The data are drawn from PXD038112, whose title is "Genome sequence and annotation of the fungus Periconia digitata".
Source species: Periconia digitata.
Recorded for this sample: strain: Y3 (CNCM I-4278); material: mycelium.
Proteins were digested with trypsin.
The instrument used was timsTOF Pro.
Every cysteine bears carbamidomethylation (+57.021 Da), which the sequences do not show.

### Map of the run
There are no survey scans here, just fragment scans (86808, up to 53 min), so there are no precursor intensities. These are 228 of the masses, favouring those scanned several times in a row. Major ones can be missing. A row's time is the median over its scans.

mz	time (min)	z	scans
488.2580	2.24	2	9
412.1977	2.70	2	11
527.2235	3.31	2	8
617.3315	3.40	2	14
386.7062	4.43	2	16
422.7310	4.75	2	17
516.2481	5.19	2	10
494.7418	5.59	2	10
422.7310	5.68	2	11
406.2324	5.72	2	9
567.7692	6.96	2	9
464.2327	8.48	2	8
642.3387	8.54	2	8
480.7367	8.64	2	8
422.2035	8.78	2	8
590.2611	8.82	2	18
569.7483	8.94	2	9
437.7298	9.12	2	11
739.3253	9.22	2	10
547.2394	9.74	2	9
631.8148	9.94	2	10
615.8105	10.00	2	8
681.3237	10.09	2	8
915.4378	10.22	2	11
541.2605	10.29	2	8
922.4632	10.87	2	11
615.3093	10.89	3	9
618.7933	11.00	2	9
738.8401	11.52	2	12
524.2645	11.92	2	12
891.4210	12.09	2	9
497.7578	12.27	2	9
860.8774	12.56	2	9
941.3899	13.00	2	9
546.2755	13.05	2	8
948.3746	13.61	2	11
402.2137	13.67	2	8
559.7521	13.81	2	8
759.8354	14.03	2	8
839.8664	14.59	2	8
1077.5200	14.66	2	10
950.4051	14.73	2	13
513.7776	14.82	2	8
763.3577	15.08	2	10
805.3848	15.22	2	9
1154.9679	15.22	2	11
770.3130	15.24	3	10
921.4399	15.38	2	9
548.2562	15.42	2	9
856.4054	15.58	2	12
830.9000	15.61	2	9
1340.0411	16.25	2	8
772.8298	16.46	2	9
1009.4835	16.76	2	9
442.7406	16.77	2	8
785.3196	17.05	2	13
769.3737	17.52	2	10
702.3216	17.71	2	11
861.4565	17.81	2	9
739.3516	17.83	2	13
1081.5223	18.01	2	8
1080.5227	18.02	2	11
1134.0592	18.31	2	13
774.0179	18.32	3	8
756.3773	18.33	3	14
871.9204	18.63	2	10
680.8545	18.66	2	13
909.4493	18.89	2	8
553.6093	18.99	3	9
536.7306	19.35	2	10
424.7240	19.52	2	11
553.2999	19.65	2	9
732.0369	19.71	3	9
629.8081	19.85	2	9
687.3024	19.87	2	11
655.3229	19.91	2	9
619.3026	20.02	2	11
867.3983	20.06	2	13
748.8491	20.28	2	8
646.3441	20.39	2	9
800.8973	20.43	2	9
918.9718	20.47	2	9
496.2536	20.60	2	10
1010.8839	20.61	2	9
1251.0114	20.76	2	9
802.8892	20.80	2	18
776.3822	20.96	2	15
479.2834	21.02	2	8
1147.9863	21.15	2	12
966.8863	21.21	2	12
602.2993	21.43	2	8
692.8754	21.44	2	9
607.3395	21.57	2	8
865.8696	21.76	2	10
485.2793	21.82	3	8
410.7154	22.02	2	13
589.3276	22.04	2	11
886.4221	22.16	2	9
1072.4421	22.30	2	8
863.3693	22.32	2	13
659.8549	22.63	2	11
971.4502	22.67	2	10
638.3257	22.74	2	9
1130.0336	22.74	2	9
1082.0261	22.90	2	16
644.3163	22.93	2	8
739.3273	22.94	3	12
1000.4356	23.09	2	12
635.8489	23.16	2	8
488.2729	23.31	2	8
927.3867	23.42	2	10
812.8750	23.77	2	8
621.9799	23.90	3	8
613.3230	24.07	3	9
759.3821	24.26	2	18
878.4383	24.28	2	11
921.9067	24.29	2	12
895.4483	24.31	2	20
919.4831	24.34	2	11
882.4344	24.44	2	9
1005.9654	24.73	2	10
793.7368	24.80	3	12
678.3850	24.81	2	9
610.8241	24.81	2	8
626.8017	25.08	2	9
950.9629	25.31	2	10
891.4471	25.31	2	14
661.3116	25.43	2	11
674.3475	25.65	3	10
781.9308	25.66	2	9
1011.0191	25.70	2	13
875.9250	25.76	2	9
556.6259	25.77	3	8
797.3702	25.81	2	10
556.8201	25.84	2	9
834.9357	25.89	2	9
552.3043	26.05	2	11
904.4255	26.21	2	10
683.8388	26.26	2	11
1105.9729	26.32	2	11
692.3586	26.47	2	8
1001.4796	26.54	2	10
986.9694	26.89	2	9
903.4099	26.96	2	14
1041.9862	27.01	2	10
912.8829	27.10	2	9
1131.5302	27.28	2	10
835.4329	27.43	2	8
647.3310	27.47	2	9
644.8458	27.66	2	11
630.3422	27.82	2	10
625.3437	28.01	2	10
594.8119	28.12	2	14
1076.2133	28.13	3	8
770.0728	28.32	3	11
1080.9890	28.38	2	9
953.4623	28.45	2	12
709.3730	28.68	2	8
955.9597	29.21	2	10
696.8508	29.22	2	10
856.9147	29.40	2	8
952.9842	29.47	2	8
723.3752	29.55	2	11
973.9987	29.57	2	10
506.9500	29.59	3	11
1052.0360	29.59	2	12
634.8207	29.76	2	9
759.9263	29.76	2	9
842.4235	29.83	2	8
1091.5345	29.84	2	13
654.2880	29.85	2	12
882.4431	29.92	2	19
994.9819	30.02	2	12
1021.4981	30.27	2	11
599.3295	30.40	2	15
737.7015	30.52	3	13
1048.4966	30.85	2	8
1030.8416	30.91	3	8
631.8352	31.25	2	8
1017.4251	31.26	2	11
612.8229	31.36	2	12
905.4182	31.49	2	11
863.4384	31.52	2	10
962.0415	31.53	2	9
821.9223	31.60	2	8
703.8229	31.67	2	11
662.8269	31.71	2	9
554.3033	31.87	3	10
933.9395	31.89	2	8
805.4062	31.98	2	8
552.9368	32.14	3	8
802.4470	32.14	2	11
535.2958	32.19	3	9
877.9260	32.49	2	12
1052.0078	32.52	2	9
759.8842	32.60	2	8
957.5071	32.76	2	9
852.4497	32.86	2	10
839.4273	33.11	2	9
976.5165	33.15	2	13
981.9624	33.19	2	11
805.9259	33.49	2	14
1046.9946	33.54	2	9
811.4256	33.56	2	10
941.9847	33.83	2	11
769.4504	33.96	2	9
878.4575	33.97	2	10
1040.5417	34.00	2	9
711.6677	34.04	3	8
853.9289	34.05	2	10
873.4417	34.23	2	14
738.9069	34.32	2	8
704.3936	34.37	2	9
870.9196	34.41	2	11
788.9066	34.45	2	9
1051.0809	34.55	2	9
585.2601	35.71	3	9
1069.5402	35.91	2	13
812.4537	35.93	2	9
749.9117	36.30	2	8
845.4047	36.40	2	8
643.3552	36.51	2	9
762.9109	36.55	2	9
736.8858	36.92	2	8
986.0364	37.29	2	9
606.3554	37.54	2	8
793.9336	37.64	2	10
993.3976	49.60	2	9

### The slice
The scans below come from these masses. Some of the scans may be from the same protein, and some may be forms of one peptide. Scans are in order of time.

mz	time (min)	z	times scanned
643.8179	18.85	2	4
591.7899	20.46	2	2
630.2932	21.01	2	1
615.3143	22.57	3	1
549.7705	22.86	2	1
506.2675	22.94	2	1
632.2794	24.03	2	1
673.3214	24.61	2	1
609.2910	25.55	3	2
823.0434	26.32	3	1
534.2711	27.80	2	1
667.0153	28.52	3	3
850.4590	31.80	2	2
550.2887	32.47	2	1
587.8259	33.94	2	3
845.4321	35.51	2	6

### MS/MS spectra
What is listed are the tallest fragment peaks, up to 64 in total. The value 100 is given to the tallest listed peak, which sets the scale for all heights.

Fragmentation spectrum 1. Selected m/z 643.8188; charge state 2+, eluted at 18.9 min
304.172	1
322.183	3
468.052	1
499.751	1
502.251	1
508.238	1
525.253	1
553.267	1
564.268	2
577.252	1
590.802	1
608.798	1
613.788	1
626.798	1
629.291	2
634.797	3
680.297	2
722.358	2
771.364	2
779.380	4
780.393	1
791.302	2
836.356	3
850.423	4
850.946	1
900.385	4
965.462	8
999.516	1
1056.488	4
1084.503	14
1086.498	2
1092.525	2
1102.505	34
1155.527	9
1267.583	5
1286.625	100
Assigned peaks:
* 722.36 = y6
* 779.38 = y7
* 850.42 = y8
* 965.46 = y9
* 1102.51 = y10
* 322.18 = b3
* 508.24 = b5
* 680.30 = b7
* 1084.50 = b10
* 1155.53 = b11
* 304.17 = b3-H2O
* 1286.63 = precursor
Proposed sequence: AIHDAGDKFEAL
Chance of being right: 99%
From: DUF1682-domain-containing protein (PDIGIT_LOCUS13992, A0A9W4XYX9)

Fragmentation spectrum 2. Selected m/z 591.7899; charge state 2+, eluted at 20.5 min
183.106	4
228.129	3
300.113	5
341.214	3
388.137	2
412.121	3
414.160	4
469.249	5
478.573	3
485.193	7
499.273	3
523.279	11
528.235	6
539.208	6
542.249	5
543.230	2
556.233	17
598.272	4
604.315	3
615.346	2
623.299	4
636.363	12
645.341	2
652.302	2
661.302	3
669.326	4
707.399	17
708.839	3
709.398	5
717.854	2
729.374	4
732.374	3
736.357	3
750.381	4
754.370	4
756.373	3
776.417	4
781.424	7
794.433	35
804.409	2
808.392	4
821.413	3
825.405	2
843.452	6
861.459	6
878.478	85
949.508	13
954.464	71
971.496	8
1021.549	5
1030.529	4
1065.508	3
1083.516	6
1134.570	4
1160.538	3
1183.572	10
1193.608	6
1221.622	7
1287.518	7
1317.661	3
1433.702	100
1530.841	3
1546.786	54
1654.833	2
Assigned peaks:
* 523.28 = y4
* 636.36 = y5
* 707.40 = y6
* 794.43 = y7
* 954.46 = y8
* 1083.52 = y9
* 542.25 = y9²⁺
* 776.42 = y7-H2O
* 1065.51 = y9-H2O
Proposed sequence: VECSALTQFK
Chance of being right: 99%
From: Cell division control protein 42 homolog (PDIGIT_LOCUS10468, A0A9W4XTT2)

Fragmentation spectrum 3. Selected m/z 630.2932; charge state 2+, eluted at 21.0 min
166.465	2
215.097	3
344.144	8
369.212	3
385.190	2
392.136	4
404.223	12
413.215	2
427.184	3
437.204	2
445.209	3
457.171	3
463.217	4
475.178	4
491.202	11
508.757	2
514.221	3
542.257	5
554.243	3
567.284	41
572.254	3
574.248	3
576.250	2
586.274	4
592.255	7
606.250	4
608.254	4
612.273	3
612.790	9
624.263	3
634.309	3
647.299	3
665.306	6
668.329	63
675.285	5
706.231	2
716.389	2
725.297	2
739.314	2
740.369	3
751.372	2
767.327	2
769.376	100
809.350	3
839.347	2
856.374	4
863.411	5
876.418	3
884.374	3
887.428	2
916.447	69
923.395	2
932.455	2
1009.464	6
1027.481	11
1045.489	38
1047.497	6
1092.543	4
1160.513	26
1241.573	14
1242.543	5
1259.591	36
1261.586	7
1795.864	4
Assigned peaks:
* 404.22 = y4
* 567.28 = y5
* 668.33 = y6
* 769.38 = y7
* 385.19 = y7²⁺
* 916.45 = y8
* 1045.49 = y9
* 1160.51 = y10
* 215.10 = b2
* 344.14 = b3
* 491.20 = b4
* 592.26 = b5
* 856.37 = b7
* 751.37 = y7-H2O
* 1027.48 = y9-H2O
* 572.25 = y10-NH3²⁺
* 574.25 = b5-H2O
* 675.29 = b6-H2O
* 463.22 = a4
Proposed sequence: VDEFTTYATGR
Chance of being right: 99%
From: DUF1682-domain-containing protein (PDIGIT_LOCUS13992, A0A9W4XYX9)

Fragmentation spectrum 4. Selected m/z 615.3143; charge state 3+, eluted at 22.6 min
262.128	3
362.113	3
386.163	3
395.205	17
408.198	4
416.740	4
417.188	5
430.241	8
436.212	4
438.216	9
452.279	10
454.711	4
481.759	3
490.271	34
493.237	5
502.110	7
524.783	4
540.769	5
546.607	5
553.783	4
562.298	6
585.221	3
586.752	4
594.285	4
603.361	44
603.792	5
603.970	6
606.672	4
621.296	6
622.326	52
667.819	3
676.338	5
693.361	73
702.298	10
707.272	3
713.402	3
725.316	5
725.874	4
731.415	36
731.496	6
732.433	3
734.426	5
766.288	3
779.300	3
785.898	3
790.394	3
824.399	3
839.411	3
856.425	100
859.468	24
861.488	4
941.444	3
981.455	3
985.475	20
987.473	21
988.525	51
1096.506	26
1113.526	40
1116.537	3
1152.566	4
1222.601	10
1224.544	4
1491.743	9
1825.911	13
Assigned peaks:
* 395.21 = y3
* 622.33 = y5
* 693.36 = y6
* 856.43 = y7
* 985.48 = y8
* 493.24 = y8²⁺
* 1113.53 = y9
* 621.30 = y10²⁺
* 490.27 = b5
* 603.36 = b6
* 731.42 = b7
* 859.47 = b8
* 430.24 = b8²⁺
* 988.53 = b9
* 1222.60 = b11
* 676.34 = y6-NH3
* 839.41 = y7-NH3
* 1096.51 = y9-NH3
* 1224.54 = y10-NH3
* 725.87 = y12-NH3²⁺
* 262.13 = b3-H2O
* 713.40 = b7-H2O
* 386.16 = internal QQE
Proposed sequence: AHAPLIQQEYAQVGYR
Chance of being right: 99%
From: DUF1682-domain-containing protein (PDIGIT_LOCUS13992, A0A9W4XYX9)

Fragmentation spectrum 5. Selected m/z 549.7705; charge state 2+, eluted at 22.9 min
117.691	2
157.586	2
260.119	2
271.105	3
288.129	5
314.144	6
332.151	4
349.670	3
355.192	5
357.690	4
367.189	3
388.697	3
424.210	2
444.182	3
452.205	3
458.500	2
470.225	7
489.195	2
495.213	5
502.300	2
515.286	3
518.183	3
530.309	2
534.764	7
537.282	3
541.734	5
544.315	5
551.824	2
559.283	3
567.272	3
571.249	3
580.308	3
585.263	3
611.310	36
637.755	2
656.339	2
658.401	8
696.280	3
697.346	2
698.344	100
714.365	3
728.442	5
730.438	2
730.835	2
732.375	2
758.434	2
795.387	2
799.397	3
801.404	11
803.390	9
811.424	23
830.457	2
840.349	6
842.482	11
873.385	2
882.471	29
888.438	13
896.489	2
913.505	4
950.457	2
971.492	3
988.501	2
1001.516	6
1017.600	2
Assigned peaks:
* 611.31 = y5
* 698.34 = y6
* 811.42 = y7
* 882.47 = y8
* 470.23 = b5-H2O
* 567.27 = b6-H2O
* 260.12 = a3
Proposed sequence: ESAISPFYGK
Chance of being right: 90%
From: DUF1682-domain-containing protein (PDIGIT_LOCUS13992, A0A9W4XYX9)

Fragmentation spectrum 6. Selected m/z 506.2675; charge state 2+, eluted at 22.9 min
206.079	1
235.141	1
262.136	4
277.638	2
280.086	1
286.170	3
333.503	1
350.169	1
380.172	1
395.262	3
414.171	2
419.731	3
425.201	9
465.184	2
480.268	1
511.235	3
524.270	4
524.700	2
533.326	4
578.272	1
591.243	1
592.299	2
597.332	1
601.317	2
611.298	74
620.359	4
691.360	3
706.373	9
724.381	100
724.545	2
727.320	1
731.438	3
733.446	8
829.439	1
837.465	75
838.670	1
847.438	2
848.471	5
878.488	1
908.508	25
Assigned peaks:
* 533.33 = y5
* 620.36 = y6
* 733.45 = y7
* 848.47 = y8
* 592.30 = b5
Proposed sequence: YDLSLTATK
Chance of being right: 90%
From: DUF1682-domain-containing protein (PDIGIT_LOCUS13992, A0A9W4XYX9)

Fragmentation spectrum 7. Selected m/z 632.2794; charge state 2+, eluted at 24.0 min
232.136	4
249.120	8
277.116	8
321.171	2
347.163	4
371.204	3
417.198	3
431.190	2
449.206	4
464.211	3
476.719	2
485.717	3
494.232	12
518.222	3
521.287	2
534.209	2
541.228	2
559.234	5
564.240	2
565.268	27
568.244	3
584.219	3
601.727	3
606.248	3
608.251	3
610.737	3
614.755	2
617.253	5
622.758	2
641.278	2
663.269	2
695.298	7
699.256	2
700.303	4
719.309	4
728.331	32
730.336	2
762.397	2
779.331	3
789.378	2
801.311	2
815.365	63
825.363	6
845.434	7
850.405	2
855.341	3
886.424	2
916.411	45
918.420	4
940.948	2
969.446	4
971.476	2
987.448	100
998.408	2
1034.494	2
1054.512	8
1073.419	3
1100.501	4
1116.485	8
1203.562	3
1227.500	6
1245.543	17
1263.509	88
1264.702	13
Assigned peaks:
* 232.14 = y2
* 347.16 = y3
* 494.23 = y4
* 565.27 = y5
* 728.33 = y6
* 815.37 = y7
* 916.41 = y8
* 987.45 = y9
* 1116.49 = y10
* 277.12 = b2
* 449.21 = b4
* 969.45 = y9-H2O
* 485.72 = y9-NH3²⁺
* 431.19 = b4-H2O
* 518.22 = b5-H2O
* 249.12 = a2
Proposed sequence: FEATSYAFDGR
Chance of being right: 99%
From: DUF1682-domain-containing protein (PDIGIT_LOCUS13992, A0A9W4XYX9)

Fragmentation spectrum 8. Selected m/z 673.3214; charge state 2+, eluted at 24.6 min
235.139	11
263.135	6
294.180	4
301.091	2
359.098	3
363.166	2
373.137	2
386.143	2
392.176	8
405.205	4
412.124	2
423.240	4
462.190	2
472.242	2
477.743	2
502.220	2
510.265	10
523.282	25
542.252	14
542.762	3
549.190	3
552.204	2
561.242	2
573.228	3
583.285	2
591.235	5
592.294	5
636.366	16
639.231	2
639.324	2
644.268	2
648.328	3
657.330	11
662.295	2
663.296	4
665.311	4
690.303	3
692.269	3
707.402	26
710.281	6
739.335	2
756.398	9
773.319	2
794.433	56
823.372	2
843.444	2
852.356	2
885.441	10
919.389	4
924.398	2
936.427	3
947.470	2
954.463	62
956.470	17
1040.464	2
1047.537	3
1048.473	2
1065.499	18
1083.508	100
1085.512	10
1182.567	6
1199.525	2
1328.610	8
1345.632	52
Against scan 2, this peptide measures about 163.06 Da heavier. Recurring here: that scan's y4, y5, y6, y7, y8, y9 and y9²⁺.
Assigned peaks:
* 294.18 = y2
* 523.28 = y4
* 636.37 = y5
* 707.40 = y6
* 794.43 = y7
* 954.46 = y8
* 477.74 = y8²⁺
* 1083.51 = y9
* 542.25 = y9²⁺
* 1182.57 = y10
* 263.14 = b2
* 392.18 = b3
* 552.20 = b4
* 639.23 = b5
* 710.28 = b6
* 823.37 = b7
* 924.40 = b8
* 1199.53 = b10
* 405.21 = y3-NH3
* 1065.50 = y9-H2O
* 583.29 = y10-NH3²⁺
* 692.27 = b6-H2O
* 235.14 = a2
* 1345.63 = precursor
Proposed sequence: YVECSALTQFK
Chance of being right: 99%
From: Cell division control protein 42 homolog (PDIGIT_LOCUS10468, A0A9W4XTT2)
Probable second peptide in the scan: ADGFAEVFPEHK (2+), giving y4 510.27, b6 591.24, y5 657.33, b7 690.30, y6 756.40, y7 885.44, y8 956.47

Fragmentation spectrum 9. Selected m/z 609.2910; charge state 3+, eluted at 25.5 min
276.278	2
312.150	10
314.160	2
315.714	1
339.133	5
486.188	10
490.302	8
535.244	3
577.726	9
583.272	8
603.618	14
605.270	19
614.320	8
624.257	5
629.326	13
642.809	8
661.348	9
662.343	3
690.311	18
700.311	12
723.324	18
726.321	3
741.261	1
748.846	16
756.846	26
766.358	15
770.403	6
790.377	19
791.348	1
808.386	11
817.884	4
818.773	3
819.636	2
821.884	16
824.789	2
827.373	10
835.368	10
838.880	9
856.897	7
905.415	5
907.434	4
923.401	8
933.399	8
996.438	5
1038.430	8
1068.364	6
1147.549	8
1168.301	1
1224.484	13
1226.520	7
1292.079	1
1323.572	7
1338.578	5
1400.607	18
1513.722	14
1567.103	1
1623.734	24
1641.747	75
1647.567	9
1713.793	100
Assigned peaks:
* 661.35 = y6
* 905.42 = y8
* 1147.55 = y10
* 642.81 = y11²⁺
* 700.31 = y12²⁺
* 756.85 = y13²⁺
* 1641.75 = y14
* 856.90 = y15²⁺
* 808.39 = b7
* 583.27 = b10²⁺
* 1623.73 = y14-H2O
* 790.38 = b7-H2O
* 603.62 = precursor-NH3³⁺
Proposed sequence: LAELDHELDEGDITQK
Chance of being right: 99%
From: DMAP1-binding domain-containing protein (PDIGIT_LOCUS9829, A0A9W4XM67)

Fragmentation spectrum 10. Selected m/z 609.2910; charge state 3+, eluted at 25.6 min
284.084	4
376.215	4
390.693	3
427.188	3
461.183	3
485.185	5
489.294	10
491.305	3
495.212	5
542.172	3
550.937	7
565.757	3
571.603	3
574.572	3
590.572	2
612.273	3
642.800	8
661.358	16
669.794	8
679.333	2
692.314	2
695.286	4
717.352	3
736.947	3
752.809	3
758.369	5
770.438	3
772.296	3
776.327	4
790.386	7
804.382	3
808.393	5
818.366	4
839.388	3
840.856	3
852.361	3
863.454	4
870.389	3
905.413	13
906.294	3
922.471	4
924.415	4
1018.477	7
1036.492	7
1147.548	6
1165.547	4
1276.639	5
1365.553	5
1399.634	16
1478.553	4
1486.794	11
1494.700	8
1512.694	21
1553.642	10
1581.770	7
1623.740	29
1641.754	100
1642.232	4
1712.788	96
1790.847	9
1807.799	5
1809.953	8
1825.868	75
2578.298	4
Same precursor as scan 9 and at about the same time. Shared peaks include scan 9's b7, y6, y8, y10, y11²⁺ and y14.
Assigned peaks:
* 376.22 = y3
* 489.29 = y4
* 661.36 = y6
* 790.39 = y7
* 905.41 = y8
* 1147.55 = y10
* 642.80 = y11²⁺
* 1399.63 = y12
* 1512.69 = y13
* 1641.75 = y14
* 1712.79 = y15
* 571.60 = y15³⁺
* 679.33 = b6
* 808.39 = b7
* 1036.49 = b9
* 1165.55 = b10
* 565.76 = y10-NH3²⁺
* 1494.70 = y13-H2O
* 1623.74 = y14-H2O
* 1018.48 = b9-H2O
* 1825.87 = precursor
Proposed sequence: LAELDHELDEGDITQK
Chance of being right: 99%
From: DMAP1-binding domain-containing protein (PDIGIT_LOCUS9829, A0A9W4XM67)

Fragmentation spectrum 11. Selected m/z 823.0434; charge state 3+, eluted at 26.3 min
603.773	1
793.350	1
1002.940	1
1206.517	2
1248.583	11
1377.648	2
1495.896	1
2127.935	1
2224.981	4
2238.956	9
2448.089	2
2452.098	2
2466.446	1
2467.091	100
Assigned peaks: nothing assigned
Proposed sequence: no confident match

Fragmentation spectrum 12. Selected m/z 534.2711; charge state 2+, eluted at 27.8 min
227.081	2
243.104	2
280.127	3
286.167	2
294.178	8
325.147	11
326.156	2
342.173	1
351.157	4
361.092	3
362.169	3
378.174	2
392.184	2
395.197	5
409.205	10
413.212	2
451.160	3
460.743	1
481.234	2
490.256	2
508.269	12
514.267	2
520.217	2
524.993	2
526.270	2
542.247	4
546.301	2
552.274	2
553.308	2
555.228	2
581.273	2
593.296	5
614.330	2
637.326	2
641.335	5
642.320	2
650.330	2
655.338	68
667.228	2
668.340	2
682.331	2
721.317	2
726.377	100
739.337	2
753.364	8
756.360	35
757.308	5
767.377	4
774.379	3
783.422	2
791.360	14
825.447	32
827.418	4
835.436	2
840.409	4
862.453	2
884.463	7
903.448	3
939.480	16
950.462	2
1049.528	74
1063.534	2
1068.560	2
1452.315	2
Assigned peaks:
* 294.18 = y2
* 409.21 = y3
* 508.27 = y4
* 655.34 = y5
* 726.38 = y6
* 825.45 = y7
* 939.48 = y8
* 243.10 = b2
* 342.17 = b3
* 413.21 = b4
* 774.38 = b7
* 392.18 = y3-NH3
* 490.26 = y4-H2O
* 637.33 = y5-H2O
* 325.15 = b3-NH3
* 395.20 = b4-H2O
* 641.34 = b6-H2O
* 642.32 = b6-NH3
* 756.36 = b7-H2O
* 362.17 = internal FVD
Proposed sequence: QNVAFVDFK
Chance of being right: 99%
From: DUF1682-domain-containing protein (PDIGIT_LOCUS13992, A0A9W4XYX9)

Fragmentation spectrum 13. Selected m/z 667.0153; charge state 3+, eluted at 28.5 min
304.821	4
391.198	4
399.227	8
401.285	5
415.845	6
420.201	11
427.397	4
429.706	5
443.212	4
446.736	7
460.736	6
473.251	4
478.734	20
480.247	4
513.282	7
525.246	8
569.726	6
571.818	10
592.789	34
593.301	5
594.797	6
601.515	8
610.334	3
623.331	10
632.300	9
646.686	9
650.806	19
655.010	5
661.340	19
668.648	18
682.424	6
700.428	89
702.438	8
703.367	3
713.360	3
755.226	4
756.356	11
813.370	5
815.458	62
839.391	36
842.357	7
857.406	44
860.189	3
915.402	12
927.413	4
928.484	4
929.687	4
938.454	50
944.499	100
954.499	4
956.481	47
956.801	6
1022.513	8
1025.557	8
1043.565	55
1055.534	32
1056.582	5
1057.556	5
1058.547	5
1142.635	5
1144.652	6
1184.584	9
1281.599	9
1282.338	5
Assigned peaks:
* 401.29 = y3
* 700.43 = y6
* 815.46 = y7
* 944.50 = y8
* 1043.57 = y9
* 1142.64 = y10
* 571.82 = y10²⁺
* 756.36 = b7
* 857.41 = b8
* 956.48 = b9
* 478.73 = b9²⁺
* 1055.53 = b10
* 1184.58 = b11
* 592.79 = b11²⁺
* 682.42 = y6-H2O
* 399.23 = y7-H2O²⁺
* 1025.56 = y9-H2O
* 513.28 = y9-H2O²⁺
* 839.39 = b8-H2O
* 420.20 = b8-H2O²⁺
* 938.45 = b9-H2O
* 1281.60 = b12-H2O
* 928.48 = a9
* 661.34 = precursor-NH3³⁺
* 443.21 = internal VVED
Proposed sequence: RPQGSETTVVEDPTTLLR
Chance of being right: 90%
From: DUF1682-domain-containing protein (PDIGIT_LOCUS13992, A0A9W4XYX9)

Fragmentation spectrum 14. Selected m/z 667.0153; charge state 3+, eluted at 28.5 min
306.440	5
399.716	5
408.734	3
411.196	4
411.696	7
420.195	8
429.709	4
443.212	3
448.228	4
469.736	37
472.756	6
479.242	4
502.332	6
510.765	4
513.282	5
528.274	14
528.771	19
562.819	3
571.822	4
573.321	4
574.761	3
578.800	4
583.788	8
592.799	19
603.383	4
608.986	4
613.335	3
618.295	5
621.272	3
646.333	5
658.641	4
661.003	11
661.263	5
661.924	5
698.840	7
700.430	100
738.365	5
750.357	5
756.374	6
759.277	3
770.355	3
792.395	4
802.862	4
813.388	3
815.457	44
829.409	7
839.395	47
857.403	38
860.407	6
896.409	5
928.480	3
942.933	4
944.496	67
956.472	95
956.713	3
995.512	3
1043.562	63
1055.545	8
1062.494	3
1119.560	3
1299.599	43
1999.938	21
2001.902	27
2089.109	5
Same precursor as scan 13 and at about the same time. Recurring here: that scan's b9, b10, b11²⁺, y6, y7, y8, y9 and y10²⁺.
Assigned peaks:
* 502.33 = y4
* 603.38 = y5
* 700.43 = y6
* 815.46 = y7
* 944.50 = y8
* 472.76 = y8²⁺
* 1043.56 = y9
* 571.82 = y10²⁺
* 756.37 = b7
* 857.40 = b8
* 956.47 = b9
* 1055.55 = b10
* 528.27 = b10²⁺
* 592.80 = b11²⁺
* 1299.60 = b12
* 698.84 = b13²⁺
* 399.72 = y7-NH3²⁺
* 513.28 = y9-H2O²⁺
* 562.82 = y10-H2O²⁺
* 613.34 = y11-H2O²⁺
* 738.37 = b7-H2O
* 839.40 = b8-H2O
* 420.20 = b8-H2O²⁺
* 469.74 = b9-H2O²⁺
* 583.79 = b11-H2O²⁺
* 829.41 = a8
* 928.48 = a9
* 661.00 = precursor-H2O³⁺
* 443.21 = internal VVED
Proposed sequence: RPQGSETTVVEDPTTLLR
Chance of being right: 90%
From: DUF1682-domain-containing protein (PDIGIT_LOCUS13992, A0A9W4XYX9)

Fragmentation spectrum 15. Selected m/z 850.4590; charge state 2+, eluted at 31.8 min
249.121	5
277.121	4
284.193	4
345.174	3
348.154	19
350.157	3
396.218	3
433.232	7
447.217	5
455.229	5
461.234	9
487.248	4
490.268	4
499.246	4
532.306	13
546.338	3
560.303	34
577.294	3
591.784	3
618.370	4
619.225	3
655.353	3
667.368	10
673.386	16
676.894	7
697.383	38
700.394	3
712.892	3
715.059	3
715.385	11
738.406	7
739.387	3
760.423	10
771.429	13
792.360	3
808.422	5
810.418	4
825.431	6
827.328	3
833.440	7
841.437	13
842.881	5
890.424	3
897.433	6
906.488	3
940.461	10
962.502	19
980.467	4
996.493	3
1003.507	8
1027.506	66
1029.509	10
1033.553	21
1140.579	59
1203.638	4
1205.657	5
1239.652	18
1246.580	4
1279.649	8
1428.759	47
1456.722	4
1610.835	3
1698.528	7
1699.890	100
Assigned peaks:
* 487.25 = y4
* 697.38 = y6
* 825.43 = y7
* 940.46 = y8
* 1027.51 = y9
* 1140.58 = y10
* 1239.65 = y11
* 277.12 = b2
* 348.15 = b3
* 461.23 = b4
* 560.30 = b5
* 673.39 = b6
* 760.42 = b7
* 1003.51 = b9
* 1456.72 = b13
* 808.42 = y7-NH3
* 249.12 = a2
* 532.31 = a5
* 841.44 = precursor-H2O²⁺
* 284.19 = internal ALV
Proposed sequence: FEALVISDQPIDQPK
Chance of being right: 90%
From: DUF1682-domain-containing protein (PDIGIT_LOCUS13992, A0A9W4XYX9)

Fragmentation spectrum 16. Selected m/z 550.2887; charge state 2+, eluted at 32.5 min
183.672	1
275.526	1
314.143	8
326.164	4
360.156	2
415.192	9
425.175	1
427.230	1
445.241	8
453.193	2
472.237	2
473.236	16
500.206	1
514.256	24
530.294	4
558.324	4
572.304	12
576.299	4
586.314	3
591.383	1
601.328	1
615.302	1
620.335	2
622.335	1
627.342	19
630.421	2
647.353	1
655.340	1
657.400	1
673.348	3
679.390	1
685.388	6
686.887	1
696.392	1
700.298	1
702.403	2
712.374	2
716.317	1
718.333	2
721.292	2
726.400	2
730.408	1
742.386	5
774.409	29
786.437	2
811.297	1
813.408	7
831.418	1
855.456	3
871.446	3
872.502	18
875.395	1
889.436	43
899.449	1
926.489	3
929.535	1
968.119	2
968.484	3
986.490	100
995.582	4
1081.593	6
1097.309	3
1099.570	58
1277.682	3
Assigned peaks:
* 314.14 = y3
* 415.19 = y4
* 514.26 = y5
* 627.34 = y6
* 774.41 = y7
* 889.44 = y8
* 986.49 = y9
* 326.16 = b3
* 473.24 = b4
* 586.31 = b5
* 685.39 = b6
* 786.44 = b7
* 968.48 = y9-H2O
* 855.46 = b8-H2O
* 926.49 = b9-H2O
* 445.24 = a4
* 558.32 = a5
* 1099.57 = precursor
* 360.16 = internal PDF
* 572.30 = internal PDFLV
* 673.35 = internal PDFLVT
Proposed sequence: LPDFLVTSAH
Chance of being right: 99%
From: DUF1682-domain-containing protein (PDIGIT_LOCUS13992, A0A9W4XYX9)

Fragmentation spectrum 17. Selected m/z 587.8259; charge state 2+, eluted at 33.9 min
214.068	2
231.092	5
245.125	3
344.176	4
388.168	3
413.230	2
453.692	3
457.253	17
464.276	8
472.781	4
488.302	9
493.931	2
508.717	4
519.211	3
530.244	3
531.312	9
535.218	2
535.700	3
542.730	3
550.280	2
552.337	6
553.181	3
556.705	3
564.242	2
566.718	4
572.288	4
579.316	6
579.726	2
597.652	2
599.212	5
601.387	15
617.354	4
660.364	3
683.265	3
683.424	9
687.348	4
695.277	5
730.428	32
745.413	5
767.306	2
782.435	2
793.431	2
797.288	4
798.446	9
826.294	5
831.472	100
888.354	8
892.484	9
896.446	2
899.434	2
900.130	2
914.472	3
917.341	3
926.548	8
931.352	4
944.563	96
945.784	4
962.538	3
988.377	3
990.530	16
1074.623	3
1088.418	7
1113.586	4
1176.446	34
Assigned peaks:
* 488.30 = y4
* 601.39 = y5
* 730.43 = y6
* 831.47 = y7
* 944.56 = y8
* 472.78 = y8²⁺
* 231.09 = b2
* 344.18 = b3
* 687.35 = b6
* 926.55 = y8-H2O
* 579.32 = precursor-NH3²⁺
Proposed sequence: TELTEILLDK
Chance of being right: 99%
From: DMAP1-binding domain-containing protein (PDIGIT_LOCUS9829, A0A9W4XM67)

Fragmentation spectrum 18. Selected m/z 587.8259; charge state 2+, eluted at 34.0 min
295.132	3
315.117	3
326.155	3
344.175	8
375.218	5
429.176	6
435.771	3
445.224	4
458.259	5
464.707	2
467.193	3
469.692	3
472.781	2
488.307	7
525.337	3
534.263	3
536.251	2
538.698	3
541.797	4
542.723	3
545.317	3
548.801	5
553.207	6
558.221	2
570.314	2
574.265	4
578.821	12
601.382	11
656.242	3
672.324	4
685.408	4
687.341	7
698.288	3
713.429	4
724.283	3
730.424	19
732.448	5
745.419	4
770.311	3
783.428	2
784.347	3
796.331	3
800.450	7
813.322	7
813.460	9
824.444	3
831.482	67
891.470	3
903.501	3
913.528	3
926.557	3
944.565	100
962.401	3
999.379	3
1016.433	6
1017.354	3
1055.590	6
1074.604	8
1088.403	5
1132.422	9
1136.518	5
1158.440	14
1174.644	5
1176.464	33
The same precursor as scan 17 and at about the same time. The peaks in common include scan 17's b3, b6, y4, y5, y6, y7, y8 and y8²⁺.
Assigned peaks:
* 375.22 = y3
* 488.31 = y4
* 601.38 = y5
* 730.42 = y6
* 831.48 = y7
* 944.57 = y8
* 472.78 = y8²⁺
* 344.18 = b3
* 445.22 = b4
* 574.27 = b5
* 687.34 = b6
* 800.45 = b7
* 913.53 = b8
* 813.46 = y7-H2O
* 926.56 = y8-H2O
* 1055.59 = y9-H2O
* 578.82 = precursor-H2O²⁺
* 1174.64 = precursor
Proposed sequence: TELTEILLDK
Chance of being right: 99%
From: DMAP1-binding domain-containing protein (PDIGIT_LOCUS9829, A0A9W4XM67)

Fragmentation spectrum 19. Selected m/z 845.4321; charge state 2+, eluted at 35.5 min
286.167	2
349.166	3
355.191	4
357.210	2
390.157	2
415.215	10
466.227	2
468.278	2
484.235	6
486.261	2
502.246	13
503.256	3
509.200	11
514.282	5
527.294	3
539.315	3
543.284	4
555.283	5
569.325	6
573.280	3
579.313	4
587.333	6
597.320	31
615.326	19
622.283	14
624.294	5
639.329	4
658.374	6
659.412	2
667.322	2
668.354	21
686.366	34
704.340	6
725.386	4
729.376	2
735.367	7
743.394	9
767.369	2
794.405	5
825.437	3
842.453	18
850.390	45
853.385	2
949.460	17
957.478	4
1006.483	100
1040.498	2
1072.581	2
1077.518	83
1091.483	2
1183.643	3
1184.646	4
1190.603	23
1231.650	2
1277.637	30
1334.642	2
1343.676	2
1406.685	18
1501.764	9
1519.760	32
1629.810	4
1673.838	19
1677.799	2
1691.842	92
Assigned peaks: nothing assigned
Proposed sequence: unidentified

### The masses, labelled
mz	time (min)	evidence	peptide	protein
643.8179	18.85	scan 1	AIHDAGDKFEAL	DUF1682-domain-containing protein (A0A9W4XYX9)
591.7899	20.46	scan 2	VECSALTQFK	Cell division control protein 42 homolog (A0A9W4XTT2)
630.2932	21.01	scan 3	VDEFTTYATGR	DUF1682-domain-containing protein (A0A9W4XYX9)
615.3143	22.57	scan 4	AHAPLIQQEYAQVGYR	DUF1682-domain-containing protein (A0A9W4XYX9)
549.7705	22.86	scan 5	ESAISPFYGK	DUF1682-domain-containing protein (A0A9W4XYX9)
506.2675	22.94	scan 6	YDLSLTATK	DUF1682-domain-containing protein (A0A9W4XYX9)
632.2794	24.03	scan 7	FEATSYAFDGR	DUF1682-domain-containing protein (A0A9W4XYX9)
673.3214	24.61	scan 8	YVECSALTQFK	Cell division control protein 42 homolog (A0A9W4XTT2)
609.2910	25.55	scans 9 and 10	LAELDHELDEGDITQK	DMAP1-binding domain-containing protein (A0A9W4XM67)
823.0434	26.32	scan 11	unassigned	-
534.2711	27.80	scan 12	QNVAFVDFK	DUF1682-domain-containing protein (A0A9W4XYX9)
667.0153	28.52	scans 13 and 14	RPQGSETTVVEDPTTLLR	DUF1682-domain-containing protein (A0A9W4XYX9)
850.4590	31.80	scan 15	FEALVISDQPIDQPK	DUF1682-domain-containing protein (A0A9W4XYX9)
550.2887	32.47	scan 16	LPDFLVTSAH	DUF1682-domain-containing protein (A0A9W4XYX9)
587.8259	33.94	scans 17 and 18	TELTEILLDK	DMAP1-binding domain-containing protein (A0A9W4XM67)
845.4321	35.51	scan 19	unassigned	-

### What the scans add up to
- Scans 1, 3, 4, 5, 6, 7, 12, 13, 14, 15 and 16: 10 peptides of DUF1682-domain-containing protein (PDIGIT_LOCUS13992, A0A9W4XYX9). These scans cover residues 109-142, 146-165, 197-217, 250-258, 288-310 and 347-356 of its 435 residues.
- Scans 2 and 8: 2 peptides of Cell division control protein 42 homolog (PDIGIT_LOCUS10468, A0A9W4XTT2). These scans cover residues 156-166 of its 202 residues.
- Scans 9, 10, 17 and 18: 2 peptides of DMAP1-binding domain-containing protein (PDIGIT_LOCUS9829, A0A9W4XM67). These scans cover residues 13-28 and 716-725 of its 1968 residues.